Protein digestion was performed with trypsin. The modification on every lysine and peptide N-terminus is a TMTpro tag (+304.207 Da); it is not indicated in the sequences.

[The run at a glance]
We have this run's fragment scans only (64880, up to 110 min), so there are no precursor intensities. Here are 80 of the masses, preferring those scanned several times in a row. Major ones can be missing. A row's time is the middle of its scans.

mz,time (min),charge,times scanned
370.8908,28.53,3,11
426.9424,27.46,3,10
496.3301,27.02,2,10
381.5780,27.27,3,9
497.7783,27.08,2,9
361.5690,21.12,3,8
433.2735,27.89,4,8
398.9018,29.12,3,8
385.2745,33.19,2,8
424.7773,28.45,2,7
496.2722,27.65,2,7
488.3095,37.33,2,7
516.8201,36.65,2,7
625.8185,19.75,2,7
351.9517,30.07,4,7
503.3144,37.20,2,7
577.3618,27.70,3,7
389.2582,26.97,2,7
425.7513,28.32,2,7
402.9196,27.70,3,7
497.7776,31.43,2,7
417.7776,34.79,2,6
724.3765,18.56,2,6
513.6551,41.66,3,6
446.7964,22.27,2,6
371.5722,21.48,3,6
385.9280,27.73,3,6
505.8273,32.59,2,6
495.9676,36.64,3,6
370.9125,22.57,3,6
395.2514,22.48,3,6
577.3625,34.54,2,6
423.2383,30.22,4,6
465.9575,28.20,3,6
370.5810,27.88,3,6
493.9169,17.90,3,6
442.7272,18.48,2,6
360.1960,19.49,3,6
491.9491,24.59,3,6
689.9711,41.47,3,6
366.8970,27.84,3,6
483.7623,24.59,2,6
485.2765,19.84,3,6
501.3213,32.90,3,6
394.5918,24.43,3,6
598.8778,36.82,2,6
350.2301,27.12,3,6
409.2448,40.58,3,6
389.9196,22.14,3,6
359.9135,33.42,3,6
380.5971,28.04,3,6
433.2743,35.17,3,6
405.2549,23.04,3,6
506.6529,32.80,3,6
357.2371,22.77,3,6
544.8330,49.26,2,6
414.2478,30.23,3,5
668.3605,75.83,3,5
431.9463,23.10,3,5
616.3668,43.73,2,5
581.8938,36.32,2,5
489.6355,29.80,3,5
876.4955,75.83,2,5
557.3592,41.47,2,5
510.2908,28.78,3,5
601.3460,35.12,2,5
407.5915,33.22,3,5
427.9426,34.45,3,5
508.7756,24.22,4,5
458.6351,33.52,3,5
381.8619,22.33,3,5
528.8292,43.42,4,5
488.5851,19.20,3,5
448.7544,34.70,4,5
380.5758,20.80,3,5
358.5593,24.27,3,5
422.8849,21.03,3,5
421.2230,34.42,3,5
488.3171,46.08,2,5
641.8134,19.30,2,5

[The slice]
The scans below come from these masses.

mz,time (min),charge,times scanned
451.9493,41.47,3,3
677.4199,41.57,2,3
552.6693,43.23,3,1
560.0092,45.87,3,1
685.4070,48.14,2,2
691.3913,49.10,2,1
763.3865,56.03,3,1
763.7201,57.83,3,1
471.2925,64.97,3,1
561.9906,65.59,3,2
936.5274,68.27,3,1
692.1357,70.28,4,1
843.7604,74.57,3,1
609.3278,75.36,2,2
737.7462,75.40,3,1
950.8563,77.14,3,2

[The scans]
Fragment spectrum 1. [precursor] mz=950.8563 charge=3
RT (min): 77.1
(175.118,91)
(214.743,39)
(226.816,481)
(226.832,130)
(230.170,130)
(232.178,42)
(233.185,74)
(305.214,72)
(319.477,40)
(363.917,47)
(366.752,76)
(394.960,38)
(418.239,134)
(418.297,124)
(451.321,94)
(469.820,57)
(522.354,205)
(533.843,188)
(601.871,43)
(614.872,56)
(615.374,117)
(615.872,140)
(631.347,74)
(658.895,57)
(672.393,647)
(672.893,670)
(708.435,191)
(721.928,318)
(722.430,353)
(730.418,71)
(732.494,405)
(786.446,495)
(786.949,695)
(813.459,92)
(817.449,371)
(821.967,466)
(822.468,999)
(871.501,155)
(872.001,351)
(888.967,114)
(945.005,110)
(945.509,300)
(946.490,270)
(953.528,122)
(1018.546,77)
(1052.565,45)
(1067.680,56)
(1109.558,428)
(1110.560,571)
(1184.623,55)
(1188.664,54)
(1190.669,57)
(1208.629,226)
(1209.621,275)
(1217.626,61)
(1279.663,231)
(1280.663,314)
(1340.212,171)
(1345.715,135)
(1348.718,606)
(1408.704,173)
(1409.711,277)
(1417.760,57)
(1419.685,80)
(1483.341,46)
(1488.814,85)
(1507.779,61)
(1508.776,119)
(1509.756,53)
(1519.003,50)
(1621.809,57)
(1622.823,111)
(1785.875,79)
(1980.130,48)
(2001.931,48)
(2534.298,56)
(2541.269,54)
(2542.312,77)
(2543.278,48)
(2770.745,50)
Sequences that fit:
1) LKSEYNVEAVYESVNVATAR | high
What each peak is: 175.12 [y(1) +R], 418.24 [y(4) +ATA], 631.35 [y(6) +NV], 730.42 [y(7) +V], 817.45 [y(8) +S], 946.49 [y(9) +E], 1109.56 [y(10) +Y], 1208.63 [y(11) +V], 1279.66 [y(12) +A], 1408.70 [y(13) +E], 1507.78 [y(14) +V], 1621.81 [y(15) +N], 418.30 [b(1) +L], 533.84 [b(4)^2+ +KSE], 615.37 [b(5)^2+ +Y], 672.39 [b(6)^2+ +N], 721.93 [b(7)^2+ +V], 786.45 [b(8)^2+ +E], 821.97 [b(9)^2+ +A], 871.50 [b(10)^2+ +V], 813.46 [b(9)-NH3^2+], 1052.57 [b(13)-NH3^2+], 305.21 [cleaved tag], 615.87 [b(5)^2+ isotope], 672.89 [b(6)^2+ isotope], 722.43 [b(7)^2+ isotope], 786.95 [b(8)^2+ isotope], 1110.56 [y(10) isotope], 1280.66 [y(12) isotope], 1409.71 [y(13) isotope]

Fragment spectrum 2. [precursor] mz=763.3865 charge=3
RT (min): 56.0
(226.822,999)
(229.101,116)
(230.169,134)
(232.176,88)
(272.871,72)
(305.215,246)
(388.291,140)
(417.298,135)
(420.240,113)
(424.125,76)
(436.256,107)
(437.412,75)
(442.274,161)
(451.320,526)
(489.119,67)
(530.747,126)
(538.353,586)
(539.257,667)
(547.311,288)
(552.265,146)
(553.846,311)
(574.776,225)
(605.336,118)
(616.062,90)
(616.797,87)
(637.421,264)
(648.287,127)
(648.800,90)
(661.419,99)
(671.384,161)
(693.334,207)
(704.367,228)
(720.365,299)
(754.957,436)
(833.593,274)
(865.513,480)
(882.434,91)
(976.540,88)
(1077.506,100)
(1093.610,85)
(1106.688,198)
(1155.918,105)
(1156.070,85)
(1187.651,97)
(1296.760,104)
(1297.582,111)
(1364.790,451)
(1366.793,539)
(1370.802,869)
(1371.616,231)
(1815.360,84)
Sequences that fit:
1) HYDWNGAM[Oxidation]QPMVSK | high
What each peak is: 451.32 [y(1) +K], 538.35 [y(2) +S], 637.42 [y(3) +V], 865.51 [y(5) +PM], 442.27 [b(1) +H], 605.34 [b(2) +Y], 720.37 [b(3) +D], 1077.51 [b(6) +WNG], 539.26 [b(6)^2+], 574.78 [b(7)^2+ +A], 976.54 [y(6)-NH3], 530.75 [b(6)-NH3^2+], 305.22 [cleaved tag]

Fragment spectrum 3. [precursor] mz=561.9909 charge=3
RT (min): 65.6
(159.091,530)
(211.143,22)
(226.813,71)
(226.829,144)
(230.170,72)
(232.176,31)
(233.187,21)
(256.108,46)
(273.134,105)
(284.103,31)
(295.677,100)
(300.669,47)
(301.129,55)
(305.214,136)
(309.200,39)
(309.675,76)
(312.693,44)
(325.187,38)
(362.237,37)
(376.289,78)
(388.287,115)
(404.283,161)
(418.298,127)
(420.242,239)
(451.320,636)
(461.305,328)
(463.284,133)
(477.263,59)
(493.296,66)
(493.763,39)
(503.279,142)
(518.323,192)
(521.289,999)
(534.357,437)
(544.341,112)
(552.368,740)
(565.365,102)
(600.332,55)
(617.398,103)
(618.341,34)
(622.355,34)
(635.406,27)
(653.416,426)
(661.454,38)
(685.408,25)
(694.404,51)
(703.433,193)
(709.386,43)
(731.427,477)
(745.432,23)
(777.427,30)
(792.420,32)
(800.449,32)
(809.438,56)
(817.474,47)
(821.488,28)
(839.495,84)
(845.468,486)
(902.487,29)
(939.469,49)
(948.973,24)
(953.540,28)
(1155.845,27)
Sequences that fit:
1) DTPINWTTK | high
What each peak is: 451.32 [y(1) +K], 552.37 [y(2) +T], 653.42 [y(3) +T], 839.50 [y(4) +W], 953.54 [y(5) +N], 420.24 [b(1) +D], 521.29 [b(2) +T], 618.34 [b(3) +P], 731.43 [b(4) +I], 845.47 [b(5) +N], 534.36 [y(2)-H2O], 635.41 [y(3)-H2O], 821.49 [y(4)-H2O], 503.28 [b(2)-H2O], 600.33 [b(3)-H2O], 493.30 [a(2)], 703.43 [a(4)], 817.47 [a(5)], 211.14 [internal-PI], 273.13 [internal-NW-CO], 301.13 [internal-NW], 325.19 [internal-PIN], 159.09 [imm W], 305.21 [cleaved tag]

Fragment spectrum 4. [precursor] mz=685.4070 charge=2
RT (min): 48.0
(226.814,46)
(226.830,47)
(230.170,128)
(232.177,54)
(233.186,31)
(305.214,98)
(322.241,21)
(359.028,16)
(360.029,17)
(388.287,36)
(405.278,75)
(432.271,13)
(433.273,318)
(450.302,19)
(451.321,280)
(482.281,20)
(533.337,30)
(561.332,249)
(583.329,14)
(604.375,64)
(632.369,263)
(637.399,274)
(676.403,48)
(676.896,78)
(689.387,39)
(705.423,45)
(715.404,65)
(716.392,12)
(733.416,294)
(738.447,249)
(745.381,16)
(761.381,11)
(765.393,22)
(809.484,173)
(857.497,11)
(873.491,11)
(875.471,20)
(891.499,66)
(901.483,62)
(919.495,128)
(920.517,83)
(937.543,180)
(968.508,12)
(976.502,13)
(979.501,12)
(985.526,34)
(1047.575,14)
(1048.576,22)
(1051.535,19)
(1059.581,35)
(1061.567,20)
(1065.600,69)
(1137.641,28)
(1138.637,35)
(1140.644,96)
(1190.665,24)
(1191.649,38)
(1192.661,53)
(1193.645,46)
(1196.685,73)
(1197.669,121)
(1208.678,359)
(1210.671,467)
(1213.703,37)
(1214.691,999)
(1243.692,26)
Sequences that fit: no reliable match

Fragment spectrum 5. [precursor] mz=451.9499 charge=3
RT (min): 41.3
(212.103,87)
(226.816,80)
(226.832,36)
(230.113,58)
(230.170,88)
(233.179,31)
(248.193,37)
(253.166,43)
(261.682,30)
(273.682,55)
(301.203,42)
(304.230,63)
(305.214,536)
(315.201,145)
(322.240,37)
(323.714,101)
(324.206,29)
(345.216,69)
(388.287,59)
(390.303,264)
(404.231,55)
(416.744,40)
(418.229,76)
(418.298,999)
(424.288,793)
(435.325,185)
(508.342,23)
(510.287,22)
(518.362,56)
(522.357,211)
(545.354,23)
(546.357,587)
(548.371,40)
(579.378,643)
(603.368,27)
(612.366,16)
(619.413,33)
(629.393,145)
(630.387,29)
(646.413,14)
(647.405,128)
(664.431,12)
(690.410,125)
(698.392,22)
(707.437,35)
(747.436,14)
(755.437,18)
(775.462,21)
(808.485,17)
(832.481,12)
Sequences that fit:
1) IQTQGAK | high
What each peak is: 522.36 [y(2) +AK], 261.68 [y(2)^2+], 579.38 [y(3) +G], 707.44 [y(4) +Q], 808.49 [y(5) +T], 418.30 [b(1) +I], 546.36 [b(2) +Q], 647.41 [b(3) +T], 775.46 [b(4) +Q], 832.48 [b(5) +G], 253.17 [y(2)-NH3^2+], 690.41 [y(4)-NH3], 629.39 [b(3)-H2O], 390.30 [a(1)], 518.36 [a(2)], 619.41 [a(3)], 212.10 [internal-QT-H2O], 230.11 [internal-QT], 305.21 [cleaved tag]

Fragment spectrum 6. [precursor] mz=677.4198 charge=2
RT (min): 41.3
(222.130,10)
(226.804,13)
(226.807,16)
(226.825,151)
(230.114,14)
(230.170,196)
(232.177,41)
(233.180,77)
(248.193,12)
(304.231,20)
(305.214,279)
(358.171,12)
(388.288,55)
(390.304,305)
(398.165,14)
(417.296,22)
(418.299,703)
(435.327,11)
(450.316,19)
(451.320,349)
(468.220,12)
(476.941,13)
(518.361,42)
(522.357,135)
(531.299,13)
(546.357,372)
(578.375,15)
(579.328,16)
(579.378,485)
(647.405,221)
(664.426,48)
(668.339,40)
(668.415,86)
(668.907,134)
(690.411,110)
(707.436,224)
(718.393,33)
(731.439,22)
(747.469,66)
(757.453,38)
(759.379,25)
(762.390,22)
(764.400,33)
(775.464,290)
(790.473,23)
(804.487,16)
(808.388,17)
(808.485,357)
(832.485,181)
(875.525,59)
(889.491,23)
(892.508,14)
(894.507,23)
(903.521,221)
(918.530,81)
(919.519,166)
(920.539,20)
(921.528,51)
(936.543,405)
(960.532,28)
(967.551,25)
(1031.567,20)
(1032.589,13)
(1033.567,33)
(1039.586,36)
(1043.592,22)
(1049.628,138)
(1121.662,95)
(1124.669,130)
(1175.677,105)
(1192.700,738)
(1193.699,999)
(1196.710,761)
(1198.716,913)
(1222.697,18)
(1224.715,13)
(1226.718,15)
Same neutral mass as scan 5, in a different charge state and at about the same time. Recurring here: that scan's b(2), b(3), b(4), b(5), y(2), y(3), y(4) and y(5).
Sequences that fit:
1) IQTQGAK | high
What each peak is: 451.32 [y(1) +K], 522.36 [y(2) +A], 579.38 [y(3) +G], 707.44 [y(4) +Q], 808.49 [y(5) +T], 936.54 [y(6) +Q], 418.30 [b(1) +I], 546.36 [b(2) +Q], 647.41 [b(3) +T], 775.46 [b(4) +Q], 832.49 [b(5) +G], 903.52 [b(6) +A], 690.41 [y(4)-NH3], 790.47 [y(5)-H2O], 918.53 [y(6)-H2O], 919.52 [y(6)-NH3], 757.45 [b(4)-H2O], 390.30 [a(1)], 518.36 [a(2)], 747.47 [a(4)], 804.49 [a(5)], 875.53 [a(6)], 668.42 [prec-H2O^2+], 668.91 [prec-NH3^2+], 230.11 [internal-QT], 358.17 [internal-QTQ], 305.21 [cleaved tag]

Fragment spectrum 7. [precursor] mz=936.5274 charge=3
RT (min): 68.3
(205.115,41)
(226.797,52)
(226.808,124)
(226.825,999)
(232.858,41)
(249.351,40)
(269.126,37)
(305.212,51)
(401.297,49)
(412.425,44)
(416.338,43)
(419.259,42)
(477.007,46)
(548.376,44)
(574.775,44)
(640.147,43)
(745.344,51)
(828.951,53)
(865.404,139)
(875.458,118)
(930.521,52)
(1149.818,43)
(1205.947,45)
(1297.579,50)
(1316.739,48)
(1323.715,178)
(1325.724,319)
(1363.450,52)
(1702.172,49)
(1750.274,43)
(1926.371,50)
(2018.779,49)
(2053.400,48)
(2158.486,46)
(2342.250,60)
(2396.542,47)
Sequences that fit: unknown

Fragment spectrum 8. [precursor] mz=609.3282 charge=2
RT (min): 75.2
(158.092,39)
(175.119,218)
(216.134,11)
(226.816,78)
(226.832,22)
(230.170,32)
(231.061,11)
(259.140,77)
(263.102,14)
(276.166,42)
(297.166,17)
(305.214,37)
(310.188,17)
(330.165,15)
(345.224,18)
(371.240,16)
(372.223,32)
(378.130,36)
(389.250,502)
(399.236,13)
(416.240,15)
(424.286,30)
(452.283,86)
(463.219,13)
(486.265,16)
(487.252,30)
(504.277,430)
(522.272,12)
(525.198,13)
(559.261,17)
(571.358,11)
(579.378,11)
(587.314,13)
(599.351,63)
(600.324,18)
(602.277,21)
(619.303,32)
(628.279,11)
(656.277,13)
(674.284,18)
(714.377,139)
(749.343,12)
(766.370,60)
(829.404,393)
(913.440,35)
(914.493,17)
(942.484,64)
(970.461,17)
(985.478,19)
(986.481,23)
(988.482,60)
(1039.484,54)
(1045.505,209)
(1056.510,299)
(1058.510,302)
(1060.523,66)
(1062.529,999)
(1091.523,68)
Sequences that fit:
1) FFDDLTR | high
What each peak is: 175.12 [y(1) +R], 276.17 [y(2) +T], 389.25 [y(3) +L], 504.28 [y(4) +D], 619.30 [y(5) +D], 766.37 [y(6) +F], 452.28 [b(1) +F], 599.35 [b(2) +F], 714.38 [b(3) +D], 829.40 [b(4) +D], 942.48 [b(5) +L], 158.09 [y(1)-NH3], 259.14 [y(2)-NH3], 371.24 [y(3)-H2O], 372.22 [y(3)-NH3], 486.27 [y(4)-H2O], 487.25 [y(4)-NH3], 602.28 [y(5)-NH3], 749.34 [y(6)-NH3], 424.29 [a(1)], 571.36 [a(2)], 914.49 [a(5)], 600.32 [prec-H2O^2+], 231.06 [internal-DD], 263.10 [internal-FD], 330.17 [internal-DLT], 378.13 [internal-FDD], 305.21 [cleaved tag]

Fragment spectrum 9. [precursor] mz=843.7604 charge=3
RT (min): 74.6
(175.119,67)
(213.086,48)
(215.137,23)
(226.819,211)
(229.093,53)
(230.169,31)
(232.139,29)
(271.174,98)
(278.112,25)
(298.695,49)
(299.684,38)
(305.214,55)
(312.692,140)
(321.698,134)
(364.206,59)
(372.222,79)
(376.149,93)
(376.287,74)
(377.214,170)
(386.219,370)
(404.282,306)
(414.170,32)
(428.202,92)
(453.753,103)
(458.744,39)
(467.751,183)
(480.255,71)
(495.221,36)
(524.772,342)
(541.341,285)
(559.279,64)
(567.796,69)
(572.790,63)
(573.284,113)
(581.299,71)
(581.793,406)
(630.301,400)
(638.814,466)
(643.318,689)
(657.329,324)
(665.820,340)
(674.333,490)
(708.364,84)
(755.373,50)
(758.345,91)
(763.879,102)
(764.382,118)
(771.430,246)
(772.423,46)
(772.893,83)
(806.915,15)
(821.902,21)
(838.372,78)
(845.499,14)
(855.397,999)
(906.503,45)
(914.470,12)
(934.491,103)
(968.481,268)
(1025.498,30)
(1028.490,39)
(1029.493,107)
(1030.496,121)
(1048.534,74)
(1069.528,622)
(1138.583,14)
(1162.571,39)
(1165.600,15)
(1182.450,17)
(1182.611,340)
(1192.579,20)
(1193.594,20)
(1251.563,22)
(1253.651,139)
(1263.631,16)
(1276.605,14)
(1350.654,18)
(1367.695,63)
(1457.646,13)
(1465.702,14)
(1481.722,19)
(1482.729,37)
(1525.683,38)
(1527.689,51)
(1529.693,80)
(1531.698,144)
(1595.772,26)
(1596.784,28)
Sequences that fit:
1) VHTEYNNNALTLPDYFTGR | high
What each peak is: 175.12 [y(1) +R], 232.14 [y(2) +G], 480.26 [y(4) +FT], 643.32 [y(5) +Y], 758.35 [y(6) +D], 855.40 [y(7) +P], 428.20 [y(7)^2+], 968.48 [y(8) +L], 1069.53 [y(9) +T], 1182.61 [y(10) +L], 1253.65 [y(11) +A], 1367.70 [y(12) +N], 1481.72 [y(13) +N], 1595.77 [y(14) +N], 404.28 [b(1) +V], 541.34 [b(2) +H], 271.17 [b(2)^2+], 321.70 [b(3)^2+ +T], 771.43 [b(4) +E], 386.22 [b(4)^2+], 934.49 [b(5) +Y], 467.75 [b(5)^2+], 1048.53 [b(6) +N], 524.77 [b(6)^2+], 1162.57 [b(7) +N], 581.79 [b(7)^2+], 638.81 [b(8)^2+ +N], 674.33 [b(9)^2+ +A], 838.37 [y(7)-NH3], 1350.65 [y(12)-NH3], 312.69 [b(3)-H2O^2+], 377.21 [b(4)-H2O^2+], 458.74 [b(5)-H2O^2+], 572.79 [b(7)-H2O^2+], 573.28 [b(7)-NH3^2+], 630.30 [b(8)-NH3^2+], 665.82 [b(9)-NH3^2+], 376.29 [a(1)], 906.50 [a(5)], 213.09 [internal-PD], 215.14 [internal-LT], 229.09 [internal-NN], 278.11 [internal-YN], 376.15 [internal-PDY], 414.17 [internal-NNNA], 305.21 [cleaved tag], 1596.78 [y(14) isotope]

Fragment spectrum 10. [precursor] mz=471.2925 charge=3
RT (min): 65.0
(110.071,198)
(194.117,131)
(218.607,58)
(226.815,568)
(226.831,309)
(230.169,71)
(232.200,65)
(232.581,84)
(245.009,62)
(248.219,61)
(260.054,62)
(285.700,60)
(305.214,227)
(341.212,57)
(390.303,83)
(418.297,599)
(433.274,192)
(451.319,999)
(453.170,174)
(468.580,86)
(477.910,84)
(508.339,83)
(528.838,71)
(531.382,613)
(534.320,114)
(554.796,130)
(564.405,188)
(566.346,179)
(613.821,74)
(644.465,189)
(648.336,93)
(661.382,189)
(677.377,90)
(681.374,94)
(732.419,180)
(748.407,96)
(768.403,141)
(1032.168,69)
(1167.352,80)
Sequences that fit:
1) IILSDDK | high
What each peak is: 451.32 [y(1) +K], 566.35 [y(2) +D], 681.37 [y(3) +D], 768.40 [y(4) +S], 418.30 [b(1) +I], 531.38 [b(2) +I], 644.47 [b(3) +L], 390.30 [a(1)], 305.21 [cleaved tag]

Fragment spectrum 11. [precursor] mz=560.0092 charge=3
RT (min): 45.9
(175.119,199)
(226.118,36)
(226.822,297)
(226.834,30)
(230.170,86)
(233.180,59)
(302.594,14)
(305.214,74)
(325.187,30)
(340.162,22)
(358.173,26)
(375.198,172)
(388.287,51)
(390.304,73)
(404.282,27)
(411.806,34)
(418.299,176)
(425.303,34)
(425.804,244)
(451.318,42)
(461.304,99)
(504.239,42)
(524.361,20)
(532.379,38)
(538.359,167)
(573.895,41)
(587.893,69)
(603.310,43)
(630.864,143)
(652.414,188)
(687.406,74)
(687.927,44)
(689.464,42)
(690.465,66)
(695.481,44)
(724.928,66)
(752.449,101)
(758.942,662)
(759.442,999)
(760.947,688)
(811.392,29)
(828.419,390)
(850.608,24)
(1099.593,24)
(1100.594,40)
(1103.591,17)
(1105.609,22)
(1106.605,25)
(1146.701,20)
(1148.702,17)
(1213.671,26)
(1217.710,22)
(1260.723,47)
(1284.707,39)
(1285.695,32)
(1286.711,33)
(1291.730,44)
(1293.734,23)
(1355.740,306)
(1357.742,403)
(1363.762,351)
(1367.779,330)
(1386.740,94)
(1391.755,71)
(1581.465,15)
Sequences that fit:
1) IKPQVEAER | high
What each peak is: 175.12 [y(1) +R], 375.20 [y(3) +AE], 504.24 [y(4) +E], 603.31 [y(5) +V], 828.42 [y(7) +PQ], 1260.72 [y(8) +K], 630.86 [y(8)^2+], 418.30 [b(1) +I], 425.80 [b(2)^2+ +K], 538.36 [b(4)^2+ +PQ], 587.89 [b(5)^2+ +V], 652.41 [b(6)^2+ +E], 687.93 [b(7)^2+ +A], 752.45 [b(8)^2+ +E], 358.17 [y(3)-NH3], 811.39 [y(7)-NH3], 390.30 [a(1)], 325.19 [internal-PQV], 305.21 [cleaved tag]

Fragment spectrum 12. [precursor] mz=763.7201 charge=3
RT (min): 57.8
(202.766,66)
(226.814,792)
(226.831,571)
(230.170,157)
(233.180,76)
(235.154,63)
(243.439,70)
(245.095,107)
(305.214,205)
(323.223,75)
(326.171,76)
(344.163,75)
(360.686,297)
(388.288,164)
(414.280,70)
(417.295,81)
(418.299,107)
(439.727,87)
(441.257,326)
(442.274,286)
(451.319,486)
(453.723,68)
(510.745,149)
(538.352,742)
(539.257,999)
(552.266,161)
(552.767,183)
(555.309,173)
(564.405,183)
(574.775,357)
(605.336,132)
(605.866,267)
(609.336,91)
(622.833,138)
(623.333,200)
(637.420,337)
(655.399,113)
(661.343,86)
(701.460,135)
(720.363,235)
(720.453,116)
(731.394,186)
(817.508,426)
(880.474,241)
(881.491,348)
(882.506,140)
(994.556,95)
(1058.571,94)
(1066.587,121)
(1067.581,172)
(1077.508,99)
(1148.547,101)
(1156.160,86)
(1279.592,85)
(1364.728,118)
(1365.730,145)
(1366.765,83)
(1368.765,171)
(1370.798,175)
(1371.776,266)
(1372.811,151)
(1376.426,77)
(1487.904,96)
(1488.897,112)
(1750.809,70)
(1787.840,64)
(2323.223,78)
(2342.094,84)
Sequences that fit:
1) HYDWNGAMQPM[Oxidation]VSK with an M+1 precursor | fairly high
2) HYDWNGAMQP[Oxidation]MVSK with an M+1 precursor | very low
Localization is not certain.
What each peak is for the leading candidate: 451.32 [y(1) +K], 538.35 [y(2) +S], 637.42 [y(3) +V], 441.26 [y(5)^2+ +PM[Oxidation]], 442.27 [b(1) +H], 605.34 [b(2) +Y], 720.36 [b(3) +D], 360.69 [b(3)^2+], 453.72 [b(4)^2+ +W], 510.75 [b(5)^2+ +N], 1077.51 [b(6) +G], 539.26 [b(6)^2+], 1148.55 [b(7) +A], 574.78 [b(7)^2+], 1279.59 [b(8) +M], 1750.81 [b(12)], 720.45 [y(4)-CH4SO], 817.51 [y(5)-CH4SO], 414.28 [a(1)], 344.16 [internal-PM[Oxidation]V], 305.21 [cleaved tag]

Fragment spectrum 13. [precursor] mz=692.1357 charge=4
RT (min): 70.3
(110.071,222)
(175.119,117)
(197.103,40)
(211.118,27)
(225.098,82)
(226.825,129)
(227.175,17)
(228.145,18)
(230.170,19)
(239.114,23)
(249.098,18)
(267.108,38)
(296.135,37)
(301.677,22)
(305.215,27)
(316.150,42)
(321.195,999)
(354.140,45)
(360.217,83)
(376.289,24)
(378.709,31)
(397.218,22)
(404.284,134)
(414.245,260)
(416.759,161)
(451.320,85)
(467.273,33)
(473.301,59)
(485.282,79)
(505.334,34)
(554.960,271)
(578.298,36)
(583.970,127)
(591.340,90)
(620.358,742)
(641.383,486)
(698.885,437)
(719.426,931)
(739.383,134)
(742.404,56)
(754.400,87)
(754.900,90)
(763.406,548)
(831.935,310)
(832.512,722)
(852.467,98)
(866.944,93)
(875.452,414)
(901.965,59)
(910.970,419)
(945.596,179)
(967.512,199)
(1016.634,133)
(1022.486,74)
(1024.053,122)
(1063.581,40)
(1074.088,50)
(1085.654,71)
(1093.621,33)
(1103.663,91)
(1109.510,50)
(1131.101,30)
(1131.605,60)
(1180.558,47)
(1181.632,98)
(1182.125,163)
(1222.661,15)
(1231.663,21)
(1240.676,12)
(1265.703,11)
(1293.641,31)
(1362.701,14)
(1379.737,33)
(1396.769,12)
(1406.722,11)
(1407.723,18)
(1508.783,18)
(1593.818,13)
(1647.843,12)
Sequences that fit:
1) VTDVLLASHENTAQIIDARPAAR | high
What each peak is: 175.12 [y(1) +R], 414.25 [y(4) +PAA], 641.38 [y(6) +AR], 321.20 [y(6)^2+], 378.71 [y(7)^2+ +D], 591.34 [y(11)^2+], 1396.77 [y(13) +NT], 698.89 [y(13)^2+], 763.41 [y(14)^2+ +E], 831.94 [y(15)^2+ +H], 554.96 [y(15)^3+], 875.45 [y(16)^2+ +S], 583.97 [y(16)^3+], 910.97 [y(17)^2+ +A], 967.51 [y(18)^2+ +L], 1024.05 [y(19)^2+ +L], 1131.10 [y(21)^2+ +DV], 754.40 [y(21)^3+], 1181.63 [y(22)^2+ +T], 404.28 [b(1) +V], 505.33 [b(2) +T], 620.36 [b(3) +D], 719.43 [b(4) +V], 832.51 [b(5) +L], 945.60 [b(6) +L], 1016.63 [b(7) +A], 1103.66 [b(8) +S], 742.40 [b(11)^2+ +HEN], 228.15 [y(2)-H2O], 397.22 [y(4)-NH3], 739.38 [y(7)-NH3], 852.47 [y(8)-NH3], 1265.70 [y(12)-NH3], 1379.74 [y(13)-NH3], 1508.78 [y(14)-NH3], 754.90 [y(14)-NH3^2+], 866.94 [y(16)-NH3^2+], 901.97 [y(17)-H2O^2+], 1085.65 [b(8)-H2O], 376.29 [a(1)], 197.10 [internal-SH-CO], 225.10 [internal-SH], 227.18 [internal-LL], 239.11 [internal-HE-CO], 249.10 [internal-HE-H2O], 267.11 [internal-HE], 296.14 [internal-ASH], 316.15 [internal-TDV], 354.14 [internal-SHE], 110.07 [imm H], 305.22 [cleaved tag], 1131.61 [y(21)^2+ isotope], 1182.13 [y(22)^2+ isotope]

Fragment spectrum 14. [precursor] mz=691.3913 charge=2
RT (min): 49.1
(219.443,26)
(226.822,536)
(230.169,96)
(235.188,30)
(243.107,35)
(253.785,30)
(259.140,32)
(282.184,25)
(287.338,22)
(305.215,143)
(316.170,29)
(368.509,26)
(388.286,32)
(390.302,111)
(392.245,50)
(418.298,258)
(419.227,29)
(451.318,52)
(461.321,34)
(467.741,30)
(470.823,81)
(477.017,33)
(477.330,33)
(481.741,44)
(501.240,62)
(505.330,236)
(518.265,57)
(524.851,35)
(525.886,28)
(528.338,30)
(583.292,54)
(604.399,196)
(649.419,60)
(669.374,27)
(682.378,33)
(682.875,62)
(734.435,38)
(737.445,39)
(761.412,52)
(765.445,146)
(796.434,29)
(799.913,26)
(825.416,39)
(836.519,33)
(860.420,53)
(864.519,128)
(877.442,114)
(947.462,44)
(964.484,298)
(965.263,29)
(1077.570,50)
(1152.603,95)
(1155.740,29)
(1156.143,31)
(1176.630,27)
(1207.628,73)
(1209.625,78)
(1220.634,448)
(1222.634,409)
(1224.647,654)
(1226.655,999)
Sequences that fit:
1) ISPYVNQTR | low
What each peak is: 518.27 [y(4)], 964.48 [y(8)], 418.30 [b(1) +I], 505.33 [b(2) +S], 765.45 [b(4) +PY], 864.52 [b(5) +V], 259.14 [y(2)-NH3], 501.24 [y(4)-NH3], 860.42 [y(7)-NH3], 947.46 [y(8)-NH3], 390.30 [a(1)], 477.33 [a(2)], 836.52 [a(5)], 682.88 [prec-NH3^2+], 305.22 [cleaved tag]

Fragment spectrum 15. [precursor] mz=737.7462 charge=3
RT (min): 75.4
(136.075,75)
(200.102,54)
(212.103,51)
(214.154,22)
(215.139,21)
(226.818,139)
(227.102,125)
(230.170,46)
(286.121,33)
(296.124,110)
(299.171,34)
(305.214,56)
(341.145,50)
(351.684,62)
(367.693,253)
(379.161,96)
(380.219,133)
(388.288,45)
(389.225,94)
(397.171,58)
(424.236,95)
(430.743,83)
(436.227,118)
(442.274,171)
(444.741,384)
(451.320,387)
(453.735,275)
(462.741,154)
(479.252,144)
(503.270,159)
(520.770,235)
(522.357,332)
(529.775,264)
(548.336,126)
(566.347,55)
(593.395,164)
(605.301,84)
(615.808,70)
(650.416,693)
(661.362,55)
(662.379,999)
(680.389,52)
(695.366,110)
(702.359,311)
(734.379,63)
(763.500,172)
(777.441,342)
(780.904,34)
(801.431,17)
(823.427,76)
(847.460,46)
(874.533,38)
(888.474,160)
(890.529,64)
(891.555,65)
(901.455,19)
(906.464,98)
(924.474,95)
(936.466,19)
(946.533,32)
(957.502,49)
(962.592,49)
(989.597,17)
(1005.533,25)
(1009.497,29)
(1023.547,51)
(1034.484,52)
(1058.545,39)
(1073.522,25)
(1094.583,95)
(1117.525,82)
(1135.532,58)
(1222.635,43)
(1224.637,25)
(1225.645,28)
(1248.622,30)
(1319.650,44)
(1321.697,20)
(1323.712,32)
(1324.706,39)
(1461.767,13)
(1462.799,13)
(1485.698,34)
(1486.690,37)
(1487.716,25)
Sequences that fit:
1) DFQQTVAQVLPNDK | high
What each peak is: 451.32 [y(1) +K], 566.35 [y(2) +D], 680.39 [y(3) +N], 777.44 [y(4) +P], 389.23 [y(4)^2+], 890.53 [y(5) +L], 989.60 [y(6) +V], 695.37 [b(3) +DFQ], 823.43 [b(4) +Q], 924.47 [b(5) +T], 1023.55 [b(6) +V], 1094.58 [b(7) +A], 1222.64 [b(8) +Q], 1321.70 [b(9) +V], 548.34 [y(2)-H2O], 662.38 [y(3)-H2O], 380.22 [y(4)-H2O^2+], 906.46 [b(5)-H2O], 1005.53 [b(6)-H2O], 299.17 [internal-VAQ], 305.21 [cleaved tag]
Another precursor seems to contribute: HYEIVFMVHPDQSEQVPGMIER, charge 4, m/z 737.12; its peaks: 702.36 [y(6)], 734.38 [b(3)], 801.43 [y(7)], 847.46 [b(4)], 946.53 [b(5)], 1224.64 [b(7)], 1323.71 [b(8)], 1485.70 [y(13)]

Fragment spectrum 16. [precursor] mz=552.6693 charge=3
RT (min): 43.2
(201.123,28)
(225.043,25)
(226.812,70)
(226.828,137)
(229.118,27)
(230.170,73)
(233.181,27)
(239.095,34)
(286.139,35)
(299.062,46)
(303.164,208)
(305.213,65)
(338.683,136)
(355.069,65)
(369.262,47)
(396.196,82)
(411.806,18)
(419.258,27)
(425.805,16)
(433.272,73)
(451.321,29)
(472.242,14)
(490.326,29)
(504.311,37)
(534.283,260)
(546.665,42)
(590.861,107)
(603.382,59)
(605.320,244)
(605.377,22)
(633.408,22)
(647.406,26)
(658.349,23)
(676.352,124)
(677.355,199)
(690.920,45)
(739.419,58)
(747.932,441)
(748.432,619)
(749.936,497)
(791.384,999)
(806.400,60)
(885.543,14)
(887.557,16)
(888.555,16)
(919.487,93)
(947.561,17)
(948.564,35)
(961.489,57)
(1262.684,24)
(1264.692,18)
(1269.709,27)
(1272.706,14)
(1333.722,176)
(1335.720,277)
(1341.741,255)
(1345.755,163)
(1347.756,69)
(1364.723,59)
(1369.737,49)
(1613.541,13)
Sequences that fit:
1) KIEGGSLSTR | fairly high
What each peak is: 677.36 [y(7)], 806.40 [y(8) +E], 919.49 [y(9) +I], 369.26 [b(1)^2+ +K], 425.81 [b(2)^2+ +I], 490.33 [b(3)^2+ +E], 590.86 [b(6)^2+ +GGS], 647.41 [b(7)^2+ +L], 690.92 [b(8)^2+ +S], 546.67 [prec-H2O^3+], 305.21 [cleaved tag]

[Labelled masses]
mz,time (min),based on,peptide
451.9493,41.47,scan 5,IQTQGAK
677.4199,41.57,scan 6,IQTQGAK
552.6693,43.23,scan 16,KIEGGSLSTR
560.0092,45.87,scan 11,IKPQVEAER
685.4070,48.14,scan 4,unlabelled
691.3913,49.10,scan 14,ISPYVNQTR (uncertain)
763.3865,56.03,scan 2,HYDWNGAM[Oxidation]QPMVSK
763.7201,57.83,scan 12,HYDWNGAMQPM[Oxidation]VSK with an M+1 precursor (site uncertain)
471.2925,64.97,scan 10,IILSDDK
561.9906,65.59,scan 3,DTPINWTTK
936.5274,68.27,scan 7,unlabelled
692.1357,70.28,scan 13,VTDVLLASHENTAQIIDARPAAR
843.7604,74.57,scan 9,VHTEYNNNALTLPDYFTGR
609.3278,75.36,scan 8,FFDDLTR
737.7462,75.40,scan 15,DFQQTVAQVLPNDK
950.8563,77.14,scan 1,LKSEYNVEAVYESVNVATAR